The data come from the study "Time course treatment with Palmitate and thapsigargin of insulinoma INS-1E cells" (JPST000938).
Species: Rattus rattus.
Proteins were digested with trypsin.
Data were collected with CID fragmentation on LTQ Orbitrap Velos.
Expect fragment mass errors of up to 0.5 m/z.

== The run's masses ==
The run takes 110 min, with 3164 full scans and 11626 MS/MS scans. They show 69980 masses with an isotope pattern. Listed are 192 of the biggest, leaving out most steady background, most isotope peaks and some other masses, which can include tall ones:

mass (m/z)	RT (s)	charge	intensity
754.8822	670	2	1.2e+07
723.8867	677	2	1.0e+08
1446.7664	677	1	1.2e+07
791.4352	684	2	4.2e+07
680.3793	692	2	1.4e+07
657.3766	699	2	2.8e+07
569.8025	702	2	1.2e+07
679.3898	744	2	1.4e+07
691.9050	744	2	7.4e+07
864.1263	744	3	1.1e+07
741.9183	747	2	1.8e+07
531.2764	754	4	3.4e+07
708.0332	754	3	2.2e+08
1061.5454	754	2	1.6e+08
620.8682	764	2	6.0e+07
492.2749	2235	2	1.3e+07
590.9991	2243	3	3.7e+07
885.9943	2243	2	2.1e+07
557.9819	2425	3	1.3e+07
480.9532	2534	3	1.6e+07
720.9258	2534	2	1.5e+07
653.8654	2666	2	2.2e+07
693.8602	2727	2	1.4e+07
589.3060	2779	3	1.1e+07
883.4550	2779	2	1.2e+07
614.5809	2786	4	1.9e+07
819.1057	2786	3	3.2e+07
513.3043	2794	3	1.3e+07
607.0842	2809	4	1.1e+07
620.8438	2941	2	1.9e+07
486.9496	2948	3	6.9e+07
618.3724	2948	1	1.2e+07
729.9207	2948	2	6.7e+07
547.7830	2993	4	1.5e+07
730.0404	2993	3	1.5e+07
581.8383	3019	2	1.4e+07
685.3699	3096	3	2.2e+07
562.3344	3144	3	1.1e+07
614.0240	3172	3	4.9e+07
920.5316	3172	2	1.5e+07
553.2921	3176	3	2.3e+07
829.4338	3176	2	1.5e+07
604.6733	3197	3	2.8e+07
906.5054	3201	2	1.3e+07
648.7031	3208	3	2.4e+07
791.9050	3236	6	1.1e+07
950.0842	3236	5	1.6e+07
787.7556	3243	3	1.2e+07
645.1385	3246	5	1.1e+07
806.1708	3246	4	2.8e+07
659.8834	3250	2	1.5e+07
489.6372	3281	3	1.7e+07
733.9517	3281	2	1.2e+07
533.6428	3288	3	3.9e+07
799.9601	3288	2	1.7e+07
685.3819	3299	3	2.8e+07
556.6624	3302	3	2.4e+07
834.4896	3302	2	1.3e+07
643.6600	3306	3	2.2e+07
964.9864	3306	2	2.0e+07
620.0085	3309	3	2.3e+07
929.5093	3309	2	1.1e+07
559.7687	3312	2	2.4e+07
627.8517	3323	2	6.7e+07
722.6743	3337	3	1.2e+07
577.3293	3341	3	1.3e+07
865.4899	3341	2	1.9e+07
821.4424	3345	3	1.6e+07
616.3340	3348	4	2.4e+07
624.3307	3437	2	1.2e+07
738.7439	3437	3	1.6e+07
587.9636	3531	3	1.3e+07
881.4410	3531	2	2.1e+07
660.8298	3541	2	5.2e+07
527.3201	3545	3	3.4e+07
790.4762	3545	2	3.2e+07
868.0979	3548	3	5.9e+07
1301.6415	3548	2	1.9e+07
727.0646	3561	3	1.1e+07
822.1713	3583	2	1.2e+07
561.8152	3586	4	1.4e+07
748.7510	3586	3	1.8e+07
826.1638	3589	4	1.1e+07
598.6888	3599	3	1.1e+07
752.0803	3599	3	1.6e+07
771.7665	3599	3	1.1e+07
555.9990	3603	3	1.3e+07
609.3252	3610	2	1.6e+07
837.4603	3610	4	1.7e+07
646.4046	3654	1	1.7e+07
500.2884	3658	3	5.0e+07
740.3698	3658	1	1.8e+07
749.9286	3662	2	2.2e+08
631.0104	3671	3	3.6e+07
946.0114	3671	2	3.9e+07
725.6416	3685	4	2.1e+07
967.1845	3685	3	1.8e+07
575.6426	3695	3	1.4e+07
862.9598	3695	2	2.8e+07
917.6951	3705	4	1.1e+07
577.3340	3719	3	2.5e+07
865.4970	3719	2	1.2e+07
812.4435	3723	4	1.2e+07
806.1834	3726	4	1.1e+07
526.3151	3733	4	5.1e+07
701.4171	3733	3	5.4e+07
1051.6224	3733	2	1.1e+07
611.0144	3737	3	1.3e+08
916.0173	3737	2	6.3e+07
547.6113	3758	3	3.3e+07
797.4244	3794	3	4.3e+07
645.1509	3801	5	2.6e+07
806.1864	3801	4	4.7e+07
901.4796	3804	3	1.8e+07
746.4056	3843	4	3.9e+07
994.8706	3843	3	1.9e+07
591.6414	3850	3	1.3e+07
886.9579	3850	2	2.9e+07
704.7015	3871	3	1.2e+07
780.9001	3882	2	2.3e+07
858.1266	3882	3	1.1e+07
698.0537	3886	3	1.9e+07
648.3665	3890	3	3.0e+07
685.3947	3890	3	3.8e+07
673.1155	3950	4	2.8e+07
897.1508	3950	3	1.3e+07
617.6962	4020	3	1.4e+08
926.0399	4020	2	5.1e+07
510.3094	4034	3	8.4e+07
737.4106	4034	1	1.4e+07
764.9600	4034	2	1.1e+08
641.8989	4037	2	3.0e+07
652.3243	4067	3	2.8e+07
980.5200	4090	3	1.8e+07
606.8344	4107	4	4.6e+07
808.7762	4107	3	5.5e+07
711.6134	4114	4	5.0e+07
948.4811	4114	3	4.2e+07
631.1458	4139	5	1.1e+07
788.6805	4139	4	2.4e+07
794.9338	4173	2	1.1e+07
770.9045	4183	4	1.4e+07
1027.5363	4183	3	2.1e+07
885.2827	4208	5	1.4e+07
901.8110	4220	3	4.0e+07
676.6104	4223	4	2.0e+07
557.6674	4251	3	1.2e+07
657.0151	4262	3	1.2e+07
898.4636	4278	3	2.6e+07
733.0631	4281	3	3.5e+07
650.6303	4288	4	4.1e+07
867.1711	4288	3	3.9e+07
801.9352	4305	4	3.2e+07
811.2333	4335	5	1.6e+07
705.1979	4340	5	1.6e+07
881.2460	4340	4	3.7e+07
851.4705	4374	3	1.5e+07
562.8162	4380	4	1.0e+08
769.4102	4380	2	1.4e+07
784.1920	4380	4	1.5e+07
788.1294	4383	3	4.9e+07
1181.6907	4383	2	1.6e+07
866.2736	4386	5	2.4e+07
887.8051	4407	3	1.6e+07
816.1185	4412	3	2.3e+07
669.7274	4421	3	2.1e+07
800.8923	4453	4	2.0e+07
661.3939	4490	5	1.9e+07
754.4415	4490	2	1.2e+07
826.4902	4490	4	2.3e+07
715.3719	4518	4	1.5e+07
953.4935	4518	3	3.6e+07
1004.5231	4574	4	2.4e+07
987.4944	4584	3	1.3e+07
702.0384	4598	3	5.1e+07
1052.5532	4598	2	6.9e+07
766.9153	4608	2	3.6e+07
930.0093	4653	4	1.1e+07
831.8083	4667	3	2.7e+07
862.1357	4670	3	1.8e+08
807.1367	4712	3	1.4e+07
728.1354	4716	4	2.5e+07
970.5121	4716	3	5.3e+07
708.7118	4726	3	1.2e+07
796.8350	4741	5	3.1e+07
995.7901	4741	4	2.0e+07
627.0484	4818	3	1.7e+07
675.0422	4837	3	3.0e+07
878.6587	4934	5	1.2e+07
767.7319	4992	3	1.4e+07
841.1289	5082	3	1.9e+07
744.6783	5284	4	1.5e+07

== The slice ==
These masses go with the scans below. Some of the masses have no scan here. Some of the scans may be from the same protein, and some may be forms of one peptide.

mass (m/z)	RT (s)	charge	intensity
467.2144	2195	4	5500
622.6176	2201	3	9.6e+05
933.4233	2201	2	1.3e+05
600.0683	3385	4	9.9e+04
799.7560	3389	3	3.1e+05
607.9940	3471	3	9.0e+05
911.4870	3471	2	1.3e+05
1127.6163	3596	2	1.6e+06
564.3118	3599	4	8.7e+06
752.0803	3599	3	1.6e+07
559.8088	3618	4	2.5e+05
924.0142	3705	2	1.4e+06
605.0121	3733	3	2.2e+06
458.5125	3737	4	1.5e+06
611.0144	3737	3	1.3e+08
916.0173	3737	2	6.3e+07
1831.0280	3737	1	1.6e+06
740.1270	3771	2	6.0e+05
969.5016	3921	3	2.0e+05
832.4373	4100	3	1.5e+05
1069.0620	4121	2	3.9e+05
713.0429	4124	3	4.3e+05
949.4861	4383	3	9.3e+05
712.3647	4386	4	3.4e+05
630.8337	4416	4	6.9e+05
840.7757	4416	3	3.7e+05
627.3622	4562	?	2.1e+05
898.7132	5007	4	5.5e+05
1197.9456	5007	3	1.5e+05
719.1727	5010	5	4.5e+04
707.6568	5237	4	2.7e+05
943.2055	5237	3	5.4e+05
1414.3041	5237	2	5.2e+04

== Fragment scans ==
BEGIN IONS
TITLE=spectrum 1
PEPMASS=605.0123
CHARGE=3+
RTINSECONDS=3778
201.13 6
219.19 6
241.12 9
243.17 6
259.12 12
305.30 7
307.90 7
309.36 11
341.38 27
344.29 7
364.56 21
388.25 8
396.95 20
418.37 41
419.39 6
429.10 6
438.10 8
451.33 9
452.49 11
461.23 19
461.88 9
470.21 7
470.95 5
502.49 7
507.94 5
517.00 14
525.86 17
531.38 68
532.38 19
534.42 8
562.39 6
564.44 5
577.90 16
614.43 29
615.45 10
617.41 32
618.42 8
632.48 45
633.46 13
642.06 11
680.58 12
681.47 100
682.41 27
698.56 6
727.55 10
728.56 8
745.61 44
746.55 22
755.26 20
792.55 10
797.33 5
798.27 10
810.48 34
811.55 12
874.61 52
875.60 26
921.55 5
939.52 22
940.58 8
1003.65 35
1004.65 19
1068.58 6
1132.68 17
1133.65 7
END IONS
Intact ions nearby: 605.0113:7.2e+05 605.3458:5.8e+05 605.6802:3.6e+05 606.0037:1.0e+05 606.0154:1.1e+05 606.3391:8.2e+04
Rank 1: [iTRAQ8plex]-LITLEEEM[Oxidation]T[Dehydrated]K[iTRAQ8plex]
Chance of being right: 0.90
Peak assignments:
341.38,y3²⁺
418.37,b1
419.39,b1 iso1
438.10,b5²⁺
451.33,y1
470.21,y5²⁺
502.49,b6²⁺
525.86,y6-H2O²⁺
531.38,b2
532.38,b2 iso1
534.42,y2
614.43,b3-H2O
615.45,b3-H2O iso1
632.48,b3
633.46,b3 iso1
642.06,y8²⁺
681.47,y3
682.41,y3 iso1
698.56,y9²⁺
727.55,b4-H2O
745.61,b4
746.55,b4 iso1
792.55,y4-H2O
810.48,y4
811.55,y4 iso1
874.61,b5
875.60,b5 iso1
921.55,y5-H2O
939.52,y5
940.58,y5 iso1
1003.65,b6
1004.65,b6 iso1
1068.58,y6
1132.68,b7
1133.65,b7 iso1

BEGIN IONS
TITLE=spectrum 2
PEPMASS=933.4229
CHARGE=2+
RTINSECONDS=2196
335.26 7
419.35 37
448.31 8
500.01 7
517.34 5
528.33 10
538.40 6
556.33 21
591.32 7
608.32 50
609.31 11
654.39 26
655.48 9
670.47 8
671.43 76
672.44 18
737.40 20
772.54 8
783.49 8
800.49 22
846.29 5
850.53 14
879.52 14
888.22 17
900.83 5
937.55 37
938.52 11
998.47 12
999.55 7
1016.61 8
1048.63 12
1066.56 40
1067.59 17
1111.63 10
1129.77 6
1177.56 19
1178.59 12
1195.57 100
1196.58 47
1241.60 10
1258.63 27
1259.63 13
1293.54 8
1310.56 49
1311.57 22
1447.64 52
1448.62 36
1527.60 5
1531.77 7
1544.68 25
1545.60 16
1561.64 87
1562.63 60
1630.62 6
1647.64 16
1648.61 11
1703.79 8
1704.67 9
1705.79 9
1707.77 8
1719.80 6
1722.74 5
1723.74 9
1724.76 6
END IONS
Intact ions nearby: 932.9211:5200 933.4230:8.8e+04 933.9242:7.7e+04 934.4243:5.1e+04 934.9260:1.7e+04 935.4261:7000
Rank 1: [iTRAQ8plex]-NHDEESLEC[Carbamidomethyl]LC[Carbamidomethyl]R
Chance of being right: 0.99
Peak assignments:
335.26,y2
419.35,b1
448.31,y3
528.33,a2
538.40,b2-H2O
556.33,b2
591.32,y4-NH3
608.32,y4
609.31,y4 iso1
654.39,b3-NH3
655.48,b3-NH3 iso1
671.43,b3
672.44,b3 iso1
737.40,y5
772.54,a4
783.49,b4-NH3
800.49,b4
850.53,y6
937.55,y7
938.52,y7 iso1
998.47,b6-H2O
1016.61,b6
1066.56,y8
1067.59,y8 iso1
1111.63,b7-H2O
1129.77,b7
1177.56,y9-H2O
1195.57,y9
1196.58,y9 iso1
1241.60,b8-NH3
1258.63,b8
1259.63,b8 iso1
1293.54,y10-NH3
1310.56,y10
1311.57,y10 iso1
1447.64,y11
1448.62,y11 iso1
1531.77,b10

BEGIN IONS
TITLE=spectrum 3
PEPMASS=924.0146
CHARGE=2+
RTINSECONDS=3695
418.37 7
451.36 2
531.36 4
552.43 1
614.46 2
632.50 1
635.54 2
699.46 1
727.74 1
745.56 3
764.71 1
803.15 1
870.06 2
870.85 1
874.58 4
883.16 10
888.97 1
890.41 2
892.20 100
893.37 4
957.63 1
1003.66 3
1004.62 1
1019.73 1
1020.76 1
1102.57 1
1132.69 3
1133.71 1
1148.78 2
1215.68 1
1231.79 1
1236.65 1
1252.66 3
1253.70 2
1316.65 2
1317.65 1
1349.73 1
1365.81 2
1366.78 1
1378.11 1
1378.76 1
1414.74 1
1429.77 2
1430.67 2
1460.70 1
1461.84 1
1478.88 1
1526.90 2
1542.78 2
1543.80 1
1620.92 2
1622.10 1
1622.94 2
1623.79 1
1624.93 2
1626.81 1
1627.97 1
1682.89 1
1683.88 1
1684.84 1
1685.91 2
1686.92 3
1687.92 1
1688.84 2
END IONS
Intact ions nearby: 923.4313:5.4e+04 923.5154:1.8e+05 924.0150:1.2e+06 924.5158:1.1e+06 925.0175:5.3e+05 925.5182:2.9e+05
Rank 1: [iTRAQ8plex]-LITLEEEM[Dioxidation]TK[iTRAQ8plex]
Chance of being right: 0.40
Peak assignments:
418.37,b1
451.36,y1
531.36,b2
745.56,b4
874.58,b5
1003.66,b6
1004.62,b6 iso1
1132.69,b7
1133.71,b7 iso1
1316.65,y8
1317.65,y8 iso1

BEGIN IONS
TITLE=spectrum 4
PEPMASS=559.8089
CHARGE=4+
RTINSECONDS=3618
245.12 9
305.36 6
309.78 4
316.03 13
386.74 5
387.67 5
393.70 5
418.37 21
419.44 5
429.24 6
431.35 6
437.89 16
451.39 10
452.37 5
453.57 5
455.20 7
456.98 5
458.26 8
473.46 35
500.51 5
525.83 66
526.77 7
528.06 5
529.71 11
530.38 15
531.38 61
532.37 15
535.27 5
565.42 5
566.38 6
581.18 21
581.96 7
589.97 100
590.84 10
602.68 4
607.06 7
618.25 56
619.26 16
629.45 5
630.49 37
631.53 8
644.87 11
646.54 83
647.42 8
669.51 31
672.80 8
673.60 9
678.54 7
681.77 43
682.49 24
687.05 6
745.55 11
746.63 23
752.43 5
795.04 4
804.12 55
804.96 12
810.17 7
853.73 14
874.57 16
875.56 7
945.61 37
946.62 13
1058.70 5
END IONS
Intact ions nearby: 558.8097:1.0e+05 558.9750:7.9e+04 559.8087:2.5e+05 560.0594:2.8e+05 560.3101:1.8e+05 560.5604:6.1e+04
Rank 1: [iTRAQ8plex]-LLVDEAIQK[iTRAQ8plex]C[Carbamidomethyl]D[Dehydrated]GER
Chance of being right: 0.65
Alternative assignments: [iTRAQ8plex]-LLVDEAIQK[iTRAQ8plex]C[Carbamidomethyl]DGE[Dehydrated]R (confidence 0.25)
Too few site-determining ions to place the modification firmly.
Peak assignments, assuming the first:
309.78,y5²⁺
418.37,b1
419.44,b1 iso1
437.89,b5²⁺
458.26,y4
473.46,b6²⁺
525.83,y6²⁺
529.71,b7²⁺
531.38,b2
532.37,b2 iso1
589.97,y7²⁺
618.25,y5
619.26,y5 iso1
630.49,b3
631.53,b3 iso1
646.54,y8²⁺
681.77,y9²⁺
745.55,b4
746.63,y10²⁺
804.12,y11²⁺
810.17,b9²⁺
853.73,y12²⁺
874.57,b5
875.56,b5 iso1
945.61,b6
946.62,b6 iso1
1058.70,b7

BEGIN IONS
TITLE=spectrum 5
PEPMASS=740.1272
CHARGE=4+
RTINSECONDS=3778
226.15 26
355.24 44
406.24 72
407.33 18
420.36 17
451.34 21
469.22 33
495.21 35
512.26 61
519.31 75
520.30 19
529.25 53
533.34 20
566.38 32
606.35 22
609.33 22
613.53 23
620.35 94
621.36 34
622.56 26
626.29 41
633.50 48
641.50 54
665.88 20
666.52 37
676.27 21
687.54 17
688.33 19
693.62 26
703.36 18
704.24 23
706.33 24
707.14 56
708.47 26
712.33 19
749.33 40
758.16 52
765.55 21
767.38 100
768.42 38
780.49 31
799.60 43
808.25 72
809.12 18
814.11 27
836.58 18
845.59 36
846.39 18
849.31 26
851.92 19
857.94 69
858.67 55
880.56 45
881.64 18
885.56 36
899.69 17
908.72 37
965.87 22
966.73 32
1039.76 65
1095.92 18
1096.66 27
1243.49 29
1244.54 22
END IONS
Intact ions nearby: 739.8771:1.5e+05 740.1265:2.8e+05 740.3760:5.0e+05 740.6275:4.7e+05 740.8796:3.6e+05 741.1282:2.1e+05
Rank 1: [iTRAQ8plex]-TIM[Oxidation]VDDSK[iTRAQ8plex]TVTDM[Dioxidation]LMTIC[Carbamidomethyl]AR
Chance of being right: 0.65
Alternative assignments: [iTRAQ8plex]-TIM[Oxidation]VDDSK[iTRAQ8plex]TVTDMLM[Dioxidation]TIC[Carbamidomethyl]AR (confidence 0.25)
Too few site-determining ions to place the modification firmly.
Peak assignments, assuming the first:
406.24,y3
407.33,y3 iso1
519.31,y4
520.30,y4 iso1
613.53,y10-H2O²⁺
620.35,y5
621.36,y5 iso1
626.29,y13³⁺
666.52,b3
693.62,y15³⁺
758.16,b8²⁺
765.55,b4
857.94,b10²⁺
880.56,b5
881.64,b5 iso1
899.69,b11-H2O²⁺
908.72,b11²⁺
965.87,b12²⁺
1039.76,y15²⁺
1243.49,y10
1244.54,y10 iso1

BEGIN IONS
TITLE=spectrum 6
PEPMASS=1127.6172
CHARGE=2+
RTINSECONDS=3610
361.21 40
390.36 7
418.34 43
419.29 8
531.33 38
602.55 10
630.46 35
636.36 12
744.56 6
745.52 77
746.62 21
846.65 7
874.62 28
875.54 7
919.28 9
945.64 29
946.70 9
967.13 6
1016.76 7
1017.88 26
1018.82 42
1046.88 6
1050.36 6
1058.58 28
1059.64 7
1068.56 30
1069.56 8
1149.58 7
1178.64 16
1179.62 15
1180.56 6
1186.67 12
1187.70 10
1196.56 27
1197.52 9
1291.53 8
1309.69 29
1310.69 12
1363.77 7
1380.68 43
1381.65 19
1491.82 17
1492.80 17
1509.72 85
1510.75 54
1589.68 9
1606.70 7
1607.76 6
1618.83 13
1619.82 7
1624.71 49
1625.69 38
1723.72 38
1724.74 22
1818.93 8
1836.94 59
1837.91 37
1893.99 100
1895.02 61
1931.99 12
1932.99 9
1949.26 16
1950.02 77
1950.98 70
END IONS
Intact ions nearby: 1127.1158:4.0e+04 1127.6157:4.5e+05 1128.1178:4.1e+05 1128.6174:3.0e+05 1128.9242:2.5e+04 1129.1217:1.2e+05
Rank 1: [iTRAQ8plex]-LLVDEAIQK[iTRAQ8plex]C[Carbamidomethyl]DGER
Chance of being right: 0.99
Peak assignments:
361.21,y3
390.36,a1
418.34,b1
419.29,b1 iso1
531.33,b2
602.55,a3
630.46,b3
636.36,y5
745.52,b4
746.62,b4 iso1
846.65,a5
874.62,b5
875.54,b5 iso1
919.28,y13²⁺
945.64,b6
946.70,b6 iso1
967.13,b12-H2O²⁺
1050.36,y6-H2O
1058.58,b7
1059.64,b7 iso1
1068.56,y6
1069.56,y6 iso1
1178.64,y7-H2O
1179.62,y7-H2O iso1
1186.67,b8
1187.70,b8 iso1
1196.56,y7
1197.52,y7 iso1
1309.69,y8
1310.69,y8 iso1
1363.77,y9-NH3
1380.68,y9
1381.65,y9 iso1
1491.82,y10-H2O
1492.80,y10-H2O iso1
1509.72,y10
1510.75,y10 iso1
1606.70,y11-H2O
1618.83,b9
1619.82,b9 iso1
1624.71,y11
1625.69,y11 iso1
1723.72,y12
1724.74,y12 iso1
1818.93,y13-H2O
1836.94,y13
1837.91,y13 iso1
1893.99,b11
1895.02,b11 iso1

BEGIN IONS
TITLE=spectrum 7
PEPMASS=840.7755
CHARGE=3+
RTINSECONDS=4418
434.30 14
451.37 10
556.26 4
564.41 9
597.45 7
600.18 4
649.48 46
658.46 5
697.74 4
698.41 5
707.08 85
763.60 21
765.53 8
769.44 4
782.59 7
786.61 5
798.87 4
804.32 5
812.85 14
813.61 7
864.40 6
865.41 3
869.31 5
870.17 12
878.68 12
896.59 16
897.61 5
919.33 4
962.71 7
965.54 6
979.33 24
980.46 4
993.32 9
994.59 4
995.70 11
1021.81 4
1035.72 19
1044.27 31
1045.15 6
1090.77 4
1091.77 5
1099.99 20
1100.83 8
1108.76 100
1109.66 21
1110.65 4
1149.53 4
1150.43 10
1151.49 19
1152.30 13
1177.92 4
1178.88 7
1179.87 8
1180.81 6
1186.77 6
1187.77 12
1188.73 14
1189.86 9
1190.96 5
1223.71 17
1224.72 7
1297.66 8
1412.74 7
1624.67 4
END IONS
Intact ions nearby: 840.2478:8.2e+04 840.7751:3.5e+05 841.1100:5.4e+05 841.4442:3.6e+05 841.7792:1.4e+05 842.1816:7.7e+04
Rank 1: [iTRAQ8plex]-EYTAGREADDIVNW[Dioxidation]LK[iTRAQ8plex]
Chance of being right: 0.90
Peak assignments:
434.30,b1
451.37,y1
556.26,b7²⁺
564.41,y2
597.45,b2
649.48,b9²⁺
698.41,b3
707.08,b10²⁺
763.60,b11²⁺
765.53,y3-NH3
769.44,b4
782.59,y3
812.85,b12²⁺
870.17,b13²⁺
896.59,y4
897.61,y4 iso1
962.71,y14²⁺
965.54,b6-NH3
979.33,b14²⁺
995.70,y5
1035.72,b15²⁺
1044.27,y15²⁺
1090.77,y6-H2O
1091.77,y6-NH3
1108.76,y6
1109.66,y6 iso1
1223.71,y7
1224.72,y7 iso1
1297.66,b9
1412.74,b10

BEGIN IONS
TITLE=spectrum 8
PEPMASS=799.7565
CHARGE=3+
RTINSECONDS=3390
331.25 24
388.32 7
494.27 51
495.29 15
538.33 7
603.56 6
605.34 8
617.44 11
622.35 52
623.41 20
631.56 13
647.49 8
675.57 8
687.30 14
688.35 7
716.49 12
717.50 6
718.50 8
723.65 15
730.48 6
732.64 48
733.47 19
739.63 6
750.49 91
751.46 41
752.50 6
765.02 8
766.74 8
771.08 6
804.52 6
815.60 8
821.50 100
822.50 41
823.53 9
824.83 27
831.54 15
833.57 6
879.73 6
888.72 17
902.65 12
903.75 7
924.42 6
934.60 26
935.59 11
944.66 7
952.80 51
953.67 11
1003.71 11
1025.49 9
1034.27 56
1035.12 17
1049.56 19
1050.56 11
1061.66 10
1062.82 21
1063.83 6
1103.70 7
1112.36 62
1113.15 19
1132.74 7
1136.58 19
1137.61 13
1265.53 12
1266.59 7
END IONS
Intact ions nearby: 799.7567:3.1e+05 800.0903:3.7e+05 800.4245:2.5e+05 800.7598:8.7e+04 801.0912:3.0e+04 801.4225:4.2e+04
Rank 1: LAK[iTRAQ8plex]VDATEESDLAQQYGVR
Chance of being right: 0.99
Peak assignments:
331.25,y3
494.27,y4
495.29,y4 iso1
605.34,y5-NH3
617.44,b3
622.35,y5
623.41,y5 iso1
631.56,b9²⁺
716.49,b4
717.50,b4 iso1
732.64,b11²⁺
750.49,y6
751.46,y6 iso1
815.60,b13-H2O²⁺
821.50,y7
822.50,y7 iso1
824.83,b13²⁺
831.54,b5
888.72,b14²⁺
902.65,b6
903.75,b6 iso1
934.60,y8
935.59,y8 iso1
952.80,b15²⁺
1003.71,b7
1034.27,b16²⁺
1049.56,y9
1050.56,y9 iso1
1062.82,b17²⁺
1112.36,b18²⁺
1132.74,b8
1136.58,y10
1137.61,y10 iso1
1265.53,y11
1266.59,y11 iso1

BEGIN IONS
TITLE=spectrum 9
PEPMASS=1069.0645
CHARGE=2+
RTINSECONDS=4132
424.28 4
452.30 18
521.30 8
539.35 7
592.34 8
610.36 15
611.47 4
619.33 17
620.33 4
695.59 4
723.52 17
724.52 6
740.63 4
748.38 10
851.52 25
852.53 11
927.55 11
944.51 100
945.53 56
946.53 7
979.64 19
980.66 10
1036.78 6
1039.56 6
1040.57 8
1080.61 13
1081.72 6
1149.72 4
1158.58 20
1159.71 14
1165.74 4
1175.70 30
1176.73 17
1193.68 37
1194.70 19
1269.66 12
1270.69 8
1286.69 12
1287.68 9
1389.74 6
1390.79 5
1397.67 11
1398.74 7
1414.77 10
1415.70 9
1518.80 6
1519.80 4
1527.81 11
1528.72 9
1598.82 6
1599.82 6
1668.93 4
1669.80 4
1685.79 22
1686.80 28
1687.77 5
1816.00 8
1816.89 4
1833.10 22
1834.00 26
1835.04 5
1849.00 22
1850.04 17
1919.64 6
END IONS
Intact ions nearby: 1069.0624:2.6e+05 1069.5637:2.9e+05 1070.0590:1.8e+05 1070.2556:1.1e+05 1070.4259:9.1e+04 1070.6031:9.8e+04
Rank 1: [iTRAQ8plex]-FSALQQTLPVENTDNR
Chance of being right: 0.99
Peak assignments:
424.28,a1
452.30,b1
521.30,b2-H2O
539.35,b2
592.34,b3-H2O
610.36,b3
611.47,b3 iso1
619.33,y5
620.33,y5 iso1
695.59,a4
723.52,b4
724.52,b4 iso1
748.38,y6
851.52,b5
852.53,b5 iso1
944.51,y8
945.53,y8 iso1
979.64,b6
980.66,b6 iso1
1039.56,y9-H2O
1040.57,y9-NH3
1080.61,b7
1081.72,b7 iso1
1158.58,y10
1159.71,y10 iso1
1165.74,a8
1175.70,b8-H2O
1176.73,b8-H2O iso1
1193.68,b8
1194.70,b8 iso1
1269.66,y11-NH3
1270.69,y11-NH3 iso1
1286.69,y11
1287.68,y11 iso1
1389.74,b10
1390.79,b10 iso1
1397.67,y12-NH3
1398.74,y12-NH3 iso1
1414.77,y12
1415.70,y12 iso1
1518.80,b11
1519.80,b11 iso1
1527.81,y13
1528.72,y13 iso1
1598.82,y14
1599.82,y14 iso1
1668.93,y15-NH3
1669.80,y15-NH3 iso1
1685.79,y15
1686.80,y15 iso1
1849.00,b14
1850.04,b14 iso1

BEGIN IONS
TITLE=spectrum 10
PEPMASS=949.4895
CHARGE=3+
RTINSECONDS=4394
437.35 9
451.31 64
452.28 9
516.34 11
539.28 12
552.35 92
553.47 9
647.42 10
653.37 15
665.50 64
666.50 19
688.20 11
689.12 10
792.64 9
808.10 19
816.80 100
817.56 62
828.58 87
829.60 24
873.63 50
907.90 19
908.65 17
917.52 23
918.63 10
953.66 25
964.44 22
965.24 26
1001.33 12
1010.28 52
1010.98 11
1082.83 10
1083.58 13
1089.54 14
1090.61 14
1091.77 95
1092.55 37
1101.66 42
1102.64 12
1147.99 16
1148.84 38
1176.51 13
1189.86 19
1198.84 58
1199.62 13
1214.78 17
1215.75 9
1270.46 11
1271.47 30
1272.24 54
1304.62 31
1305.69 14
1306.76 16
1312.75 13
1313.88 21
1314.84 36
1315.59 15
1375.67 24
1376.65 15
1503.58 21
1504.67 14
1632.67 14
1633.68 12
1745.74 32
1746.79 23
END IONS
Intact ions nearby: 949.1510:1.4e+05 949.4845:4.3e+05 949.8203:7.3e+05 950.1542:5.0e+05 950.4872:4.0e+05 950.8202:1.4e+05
Rank 1: [iTRAQ8plex]-SFNYTGDSQAQELC[Carbamidomethyl]LYLTK[iTRAQ8plex]
Chance of being right: 0.99
Peak assignments:
451.31,y1
452.28,y1 iso1
539.28,b2
552.35,y2
553.47,y2 iso1
647.42,y3-H2O
653.37,b3
665.50,y3
666.50,y3 iso1
808.10,b12-H2O²⁺
816.80,b12²⁺
828.58,y4
829.60,y4 iso1
873.63,b13²⁺
917.52,b5
918.63,b5 iso1
953.66,b14²⁺
1010.28,b15²⁺
1089.54,b7
1091.77,b16²⁺
1101.66,y6
1102.64,y6 iso1
1147.99,b17²⁺
1176.51,b8
1198.84,b18²⁺
1214.78,y7
1215.75,y7 iso1
1304.62,b9
1305.69,b9 iso1
1375.67,b10
1376.65,b10 iso1
1503.58,b11
1504.67,b11 iso1
1632.67,b12
1633.68,b12 iso1
1745.74,b13
1746.79,b13 iso1

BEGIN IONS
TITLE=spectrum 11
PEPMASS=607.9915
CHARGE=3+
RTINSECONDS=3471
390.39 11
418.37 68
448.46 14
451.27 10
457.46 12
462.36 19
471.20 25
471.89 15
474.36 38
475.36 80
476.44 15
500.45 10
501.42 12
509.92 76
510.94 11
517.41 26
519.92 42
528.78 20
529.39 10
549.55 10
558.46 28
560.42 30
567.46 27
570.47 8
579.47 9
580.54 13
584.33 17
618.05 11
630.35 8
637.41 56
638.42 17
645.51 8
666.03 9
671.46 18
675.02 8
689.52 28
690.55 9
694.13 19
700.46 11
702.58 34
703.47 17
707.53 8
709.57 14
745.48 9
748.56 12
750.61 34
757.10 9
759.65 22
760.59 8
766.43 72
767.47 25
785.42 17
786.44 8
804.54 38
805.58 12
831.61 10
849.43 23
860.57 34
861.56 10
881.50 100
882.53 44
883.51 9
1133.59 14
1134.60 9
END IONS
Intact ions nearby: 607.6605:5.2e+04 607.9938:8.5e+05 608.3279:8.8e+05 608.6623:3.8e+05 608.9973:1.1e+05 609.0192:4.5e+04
Rank 1: [iTRAQ8plex]-IGITN[Deamidated]HDEYSLVR
Chance of being right: 0.99
Peak assignments:
390.39,a1
418.37,b1
474.36,y4
475.36,b2
476.44,b2 iso1
509.92,y8²⁺
519.92,b7-H2O²⁺
528.78,b7²⁺
560.42,a3
567.46,y9²⁺
570.47,b3-H2O
618.05,y10²⁺
637.41,y5
638.42,y5 iso1
671.46,b4-H2O
689.52,b4
690.55,b4 iso1
709.57,b10-H2O²⁺
766.43,y6
767.47,y6 iso1
804.54,b5
805.58,b5 iso1
881.50,y7
882.53,y7 iso1
1133.59,y9
1134.60,y9 iso1

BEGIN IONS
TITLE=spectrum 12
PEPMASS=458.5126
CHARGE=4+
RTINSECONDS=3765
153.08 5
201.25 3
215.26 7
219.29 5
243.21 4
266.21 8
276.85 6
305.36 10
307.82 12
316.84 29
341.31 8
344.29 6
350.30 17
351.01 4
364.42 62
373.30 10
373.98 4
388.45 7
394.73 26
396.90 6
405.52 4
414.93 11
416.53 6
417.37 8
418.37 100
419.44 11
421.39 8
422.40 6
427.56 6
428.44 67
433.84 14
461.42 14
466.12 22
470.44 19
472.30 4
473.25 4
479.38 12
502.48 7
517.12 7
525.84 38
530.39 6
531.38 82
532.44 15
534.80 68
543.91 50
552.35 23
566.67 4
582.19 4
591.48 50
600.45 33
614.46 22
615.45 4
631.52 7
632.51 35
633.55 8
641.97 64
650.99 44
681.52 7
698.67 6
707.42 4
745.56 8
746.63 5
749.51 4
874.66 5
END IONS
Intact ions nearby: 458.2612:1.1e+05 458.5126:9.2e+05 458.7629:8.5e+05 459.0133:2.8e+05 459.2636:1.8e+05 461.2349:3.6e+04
Relative to scan 1, the neutral mass is about 18.01 Da heavier. Shared peaks include that scan's b1, b2, b3, b4, b5 and b6²⁺. Shifted by that mass, divided by the ion's charge: that scan's y2 to 552.35, y3²⁺ to 350.30, y5²⁺ to 479.38, y8²⁺ to 650.99, y9²⁺ to 707.42.
Rank 1: [iTRAQ8plex]-LITLEEEM[Oxidation]TK[iTRAQ8plex]
Chance of being right: 0.99
Peak assignments:
266.21,b2²⁺
316.84,b3²⁺
350.30,y3²⁺
373.30,b4²⁺
414.93,y4²⁺
418.37,b1
419.44,b1 iso1
470.44,y5-H2O²⁺
479.38,y5²⁺
502.48,b6²⁺
531.38,b2
532.44,b2 iso1
543.91,y6²⁺
552.35,y2
600.45,y7²⁺
614.46,b3-H2O
615.45,b3-H2O iso1
632.51,b3
633.55,b3 iso1
650.99,y8²⁺
681.52,y3-H2O
707.42,y9²⁺
745.56,b4
746.63,b4 iso1
874.66,b5

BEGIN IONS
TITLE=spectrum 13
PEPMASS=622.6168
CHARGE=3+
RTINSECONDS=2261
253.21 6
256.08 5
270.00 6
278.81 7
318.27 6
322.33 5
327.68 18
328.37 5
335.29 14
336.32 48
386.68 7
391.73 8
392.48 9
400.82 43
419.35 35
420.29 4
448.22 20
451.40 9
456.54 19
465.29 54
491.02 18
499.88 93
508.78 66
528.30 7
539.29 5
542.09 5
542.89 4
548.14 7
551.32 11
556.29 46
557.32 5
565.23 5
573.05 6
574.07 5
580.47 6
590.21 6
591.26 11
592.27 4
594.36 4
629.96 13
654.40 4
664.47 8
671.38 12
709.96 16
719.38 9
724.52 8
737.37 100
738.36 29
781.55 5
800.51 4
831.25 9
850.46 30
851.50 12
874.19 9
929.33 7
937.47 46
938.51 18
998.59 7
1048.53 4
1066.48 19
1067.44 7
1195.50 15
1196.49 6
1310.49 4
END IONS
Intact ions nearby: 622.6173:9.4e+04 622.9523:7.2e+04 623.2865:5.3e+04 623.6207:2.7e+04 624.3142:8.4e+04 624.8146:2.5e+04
The same neutral mass as scan 2, in a different charge state. The peaks in common include scan 2's y2, y3, y5, y6, y7, y8, y9 and y10.
Rank 1: [iTRAQ8plex]-NHDEESLEC[Carbamidomethyl]LC[Carbamidomethyl]R
Chance of being right: 0.99
Peak assignments:
278.81,b2²⁺
335.29,y2
336.32,b3²⁺
400.82,b4²⁺
419.35,b1
420.29,b1 iso1
448.22,y3
465.29,b5²⁺
499.88,b6-H2O²⁺
508.78,b6²⁺
528.30,a2
539.29,b2-NH3
556.29,b2
557.32,b2 iso1
565.23,b7²⁺
591.26,y4-NH3
592.27,y4-NH3 iso1
629.96,b8²⁺
654.40,b3-NH3
671.38,b3
709.96,b9²⁺
719.38,y5-H2O
724.52,y11²⁺
737.37,y5
738.36,y5 iso1
800.51,b4
850.46,y6
851.50,y6 iso1
929.33,b5
937.47,y7
938.51,y7 iso1
998.59,b6-H2O
1048.53,y8-H2O
1066.48,y8
1067.44,y8 iso1
1195.50,y9
1196.49,y9 iso1
1310.49,y10

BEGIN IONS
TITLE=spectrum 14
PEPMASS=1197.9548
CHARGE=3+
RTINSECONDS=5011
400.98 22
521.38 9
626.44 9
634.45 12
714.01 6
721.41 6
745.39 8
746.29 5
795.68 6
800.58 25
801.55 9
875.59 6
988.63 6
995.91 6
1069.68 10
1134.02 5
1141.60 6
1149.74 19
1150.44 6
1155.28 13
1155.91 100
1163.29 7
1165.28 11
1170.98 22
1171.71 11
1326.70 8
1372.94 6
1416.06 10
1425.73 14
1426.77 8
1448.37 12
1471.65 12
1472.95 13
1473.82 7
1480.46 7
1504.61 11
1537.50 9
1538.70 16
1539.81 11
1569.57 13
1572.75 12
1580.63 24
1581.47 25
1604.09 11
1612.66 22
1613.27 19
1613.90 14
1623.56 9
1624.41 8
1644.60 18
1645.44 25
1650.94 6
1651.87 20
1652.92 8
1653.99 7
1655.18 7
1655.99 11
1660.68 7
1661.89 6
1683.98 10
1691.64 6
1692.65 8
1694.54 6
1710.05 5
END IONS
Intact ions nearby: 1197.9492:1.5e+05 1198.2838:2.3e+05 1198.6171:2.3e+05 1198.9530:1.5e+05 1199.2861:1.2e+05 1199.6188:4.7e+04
Rank 1: [iTRAQ8plex]-SELSSNFEQVILGM[Oxidation]M[Oxidation]TPTVLYDVQELRR
Chance of being right: 0.90
Peak assignments:
400.98,y6²⁺
521.38,b2
634.45,b3
721.41,b4
795.68,y13²⁺
800.58,y6
801.55,y6 iso1
1069.68,b7
1134.02,y19²⁺
1326.70,b9
1425.73,b10
1426.77,b10 iso1
1538.70,b11
1539.81,b11 iso1
1651.87,b12
1652.92,b12 iso1

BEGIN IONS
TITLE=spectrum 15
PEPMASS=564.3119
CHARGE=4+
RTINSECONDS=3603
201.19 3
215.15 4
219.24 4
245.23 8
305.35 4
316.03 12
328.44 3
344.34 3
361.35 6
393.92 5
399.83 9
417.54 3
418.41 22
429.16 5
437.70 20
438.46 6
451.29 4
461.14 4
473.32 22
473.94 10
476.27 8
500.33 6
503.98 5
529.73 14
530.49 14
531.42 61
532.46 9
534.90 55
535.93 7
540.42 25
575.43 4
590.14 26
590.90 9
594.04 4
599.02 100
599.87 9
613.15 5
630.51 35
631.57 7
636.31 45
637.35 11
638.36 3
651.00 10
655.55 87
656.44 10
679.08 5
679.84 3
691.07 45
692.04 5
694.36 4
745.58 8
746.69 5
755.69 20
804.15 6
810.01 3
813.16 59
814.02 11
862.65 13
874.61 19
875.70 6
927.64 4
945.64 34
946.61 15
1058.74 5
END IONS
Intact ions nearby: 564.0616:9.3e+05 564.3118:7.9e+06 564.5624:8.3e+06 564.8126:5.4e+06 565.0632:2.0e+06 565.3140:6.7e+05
The same neutral mass as scan 6, in a different charge state and at about the same time. Shared peaks include scan 6's b2, b3, b4, b5, b6, b7, y3 and y5.
Rank 1: [iTRAQ8plex]-LLVDEAIQK[iTRAQ8plex]C[Carbamidomethyl]DGER
Chance of being right: 0.99
Peak assignments:
316.03,b3²⁺
361.35,y3
399.83,y7³⁺
418.41,b1
437.70,y8³⁺ or b5²⁺
473.32,b6²⁺
476.27,y4
529.73,b7²⁺
531.42,b2
532.46,b2 iso1
534.90,y6²⁺
594.04,b8²⁺
599.02,y7²⁺
630.51,b3
631.57,b3 iso1
636.31,y5
637.35,y5 iso1
655.55,y8²⁺
691.07,y9²⁺
745.58,b4
746.69,b4 iso1
755.69,y10²⁺
810.01,b9²⁺
813.16,y11²⁺
862.65,y12²⁺
874.61,b5
875.70,b5 iso1
927.64,b6-H2O
945.64,b6
946.61,b6 iso1
1058.74,b7

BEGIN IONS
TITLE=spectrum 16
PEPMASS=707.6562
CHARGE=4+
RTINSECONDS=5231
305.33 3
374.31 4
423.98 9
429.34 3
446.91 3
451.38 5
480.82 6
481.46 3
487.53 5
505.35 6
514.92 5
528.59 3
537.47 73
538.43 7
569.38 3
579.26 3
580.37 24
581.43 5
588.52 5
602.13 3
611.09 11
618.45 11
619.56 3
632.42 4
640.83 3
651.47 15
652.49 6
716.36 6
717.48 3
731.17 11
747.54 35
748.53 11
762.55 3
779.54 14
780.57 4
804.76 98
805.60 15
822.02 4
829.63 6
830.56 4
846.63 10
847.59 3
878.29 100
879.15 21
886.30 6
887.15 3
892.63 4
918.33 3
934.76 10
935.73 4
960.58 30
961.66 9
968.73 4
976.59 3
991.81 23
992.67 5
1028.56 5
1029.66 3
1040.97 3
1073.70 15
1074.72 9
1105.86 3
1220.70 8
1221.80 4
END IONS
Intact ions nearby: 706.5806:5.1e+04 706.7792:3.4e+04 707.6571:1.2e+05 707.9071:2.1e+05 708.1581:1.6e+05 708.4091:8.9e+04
Rank 1: [iTRAQ8plex]-SLLEVNLFPQETLFLQAK[iTRAQ8plex]E
Chance of being right: 0.99
Peak assignments:
423.98,b5²⁺
446.91,y5²⁺
505.35,b2
537.47,b7²⁺
580.37,y2
581.43,y2 iso1
611.09,b8²⁺
618.45,b3
619.56,b3 iso1
651.47,y3
652.49,y3 iso1
747.54,b4
748.53,b4 iso1
779.54,y4
780.57,y4 iso1
804.76,y11²⁺
846.63,b5
847.59,b5 iso1
878.29,y12²⁺
892.63,y5
934.76,y13²⁺
960.58,b6
961.66,b6 iso1
968.73,b14²⁺
991.81,y14²⁺
1073.70,b7
1074.72,b7 iso1
1105.86,y16²⁺
1220.70,b8
1221.80,b8 iso1

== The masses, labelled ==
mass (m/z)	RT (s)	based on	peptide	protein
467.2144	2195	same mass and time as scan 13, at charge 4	[iTRAQ8plex]-NHDEESLEC[Carbamidomethyl]LC[Carbamidomethyl]R	Eif4g1
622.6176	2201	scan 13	[iTRAQ8plex]-NHDEESLEC[Carbamidomethyl]LC[Carbamidomethyl]R	Eif4g1
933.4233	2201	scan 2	[iTRAQ8plex]-NHDEESLEC[Carbamidomethyl]LC[Carbamidomethyl]R	Eif4g1
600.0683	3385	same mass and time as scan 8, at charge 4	LAK[iTRAQ8plex]VDATEESDLAQQYGVR	P4hb
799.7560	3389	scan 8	LAK[iTRAQ8plex]VDATEESDLAQQYGVR	P4hb
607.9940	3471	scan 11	[iTRAQ8plex]-IGITN[Deamidated]HDEYSLVR	Tln1
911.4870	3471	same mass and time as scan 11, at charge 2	[iTRAQ8plex]-IGITN[Deamidated]HDEYSLVR	Tln1
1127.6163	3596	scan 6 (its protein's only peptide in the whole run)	[iTRAQ8plex]-LLVDEAIQK[iTRAQ8plex]C[Carbamidomethyl]DGER	Sars1 (rests on one peptide)
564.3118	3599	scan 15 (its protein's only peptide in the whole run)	[iTRAQ8plex]-LLVDEAIQK[iTRAQ8plex]C[Carbamidomethyl]DGER	Sars1 (rests on one peptide)
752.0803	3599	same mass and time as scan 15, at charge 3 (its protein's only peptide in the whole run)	[iTRAQ8plex]-LLVDEAIQK[iTRAQ8plex]C[Carbamidomethyl]DGER	Sars1 (rests on one peptide)
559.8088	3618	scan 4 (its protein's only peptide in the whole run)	[iTRAQ8plex]-LLVDEAIQK[iTRAQ8plex]C[Carbamidomethyl]D[Dehydrated]GER (site uncertain)	Sars1 (rests on one peptide)
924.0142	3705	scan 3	[iTRAQ8plex]-LITLEEEM[Dioxidation]TK[iTRAQ8plex] (only a guess)	P4hb, if the peptide is right
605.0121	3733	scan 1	[iTRAQ8plex]-LITLEEEM[Oxidation]T[Dehydrated]K[iTRAQ8plex]	P4hb
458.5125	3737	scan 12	[iTRAQ8plex]-LITLEEEM[Oxidation]TK[iTRAQ8plex]	P4hb
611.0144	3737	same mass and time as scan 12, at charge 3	[iTRAQ8plex]-LITLEEEM[Oxidation]TK[iTRAQ8plex]	P4hb
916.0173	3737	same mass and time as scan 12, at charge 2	[iTRAQ8plex]-LITLEEEM[Oxidation]TK[iTRAQ8plex]	P4hb
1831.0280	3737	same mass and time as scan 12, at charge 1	[iTRAQ8plex]-LITLEEEM[Oxidation]TK[iTRAQ8plex]	P4hb
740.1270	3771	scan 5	[iTRAQ8plex]-TIM[Oxidation]VDDSK[iTRAQ8plex]TVTDM[Dioxidation]LMTIC[Carbamidomethyl]AR (site uncertain)	Tln1
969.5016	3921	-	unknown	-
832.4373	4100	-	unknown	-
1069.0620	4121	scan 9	[iTRAQ8plex]-FSALQQTLPVENTDNR	Eif4g1
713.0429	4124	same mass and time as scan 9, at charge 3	[iTRAQ8plex]-FSALQQTLPVENTDNR	Eif4g1
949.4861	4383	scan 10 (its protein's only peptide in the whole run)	[iTRAQ8plex]-SFNYTGDSQAQELC[Carbamidomethyl]LYLTK[iTRAQ8plex]	Tubgcp2 (rests on one peptide)
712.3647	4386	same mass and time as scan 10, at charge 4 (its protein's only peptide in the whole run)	[iTRAQ8plex]-SFNYTGDSQAQELC[Carbamidomethyl]LYLTK[iTRAQ8plex]	Tubgcp2 (rests on one peptide)
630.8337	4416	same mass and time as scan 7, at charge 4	[iTRAQ8plex]-EYTAGREADDIVNW[Dioxidation]LK[iTRAQ8plex]	P4hb
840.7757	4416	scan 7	[iTRAQ8plex]-EYTAGREADDIVNW[Dioxidation]LK[iTRAQ8plex]	P4hb
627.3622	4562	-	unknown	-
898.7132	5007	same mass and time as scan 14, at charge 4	[iTRAQ8plex]-SELSSNFEQVILGM[Oxidation]M[Oxidation]TPTVLYDVQELRR	Anxa4
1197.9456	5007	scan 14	[iTRAQ8plex]-SELSSNFEQVILGM[Oxidation]M[Oxidation]TPTVLYDVQELRR	Anxa4
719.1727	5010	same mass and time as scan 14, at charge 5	[iTRAQ8plex]-SELSSNFEQVILGM[Oxidation]M[Oxidation]TPTVLYDVQELRR	Anxa4
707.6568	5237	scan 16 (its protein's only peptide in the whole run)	[iTRAQ8plex]-SLLEVNLFPQETLFLQAK[iTRAQ8plex]E	Faf1 (rests on one peptide)
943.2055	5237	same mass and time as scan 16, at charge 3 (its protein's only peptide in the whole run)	[iTRAQ8plex]-SLLEVNLFPQETLFLQAK[iTRAQ8plex]E	Faf1 (rests on one peptide)
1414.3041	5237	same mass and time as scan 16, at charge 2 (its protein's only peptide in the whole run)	[iTRAQ8plex]-SLLEVNLFPQETLFLQAK[iTRAQ8plex]E	Faf1 (rests on one peptide)

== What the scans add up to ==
- Scans 1, 7, 8 and 12: 3 peptides of Protein disulfide-isomerase (P4hb, P04785, Rattus norvegicus). These scans cover residues 81-99, 117-132 and 319-328 of its 509 residues. Scan 3 may belong here too.
- Scans 2, 9 and 13: 2 peptides of Eukaryotic translation initiation factor 4 gamma 1 (Eif4g1, D3ZU13, Rattus norvegicus). These scans cover residues 929-940 and 1124-1139 of its 1599 residues.
- Scans 5 and 11: 2 peptides of Talin 1 (Tln1, G3V852, Rattus norvegicus). These scans cover residues 99-131 of its 2590 residues.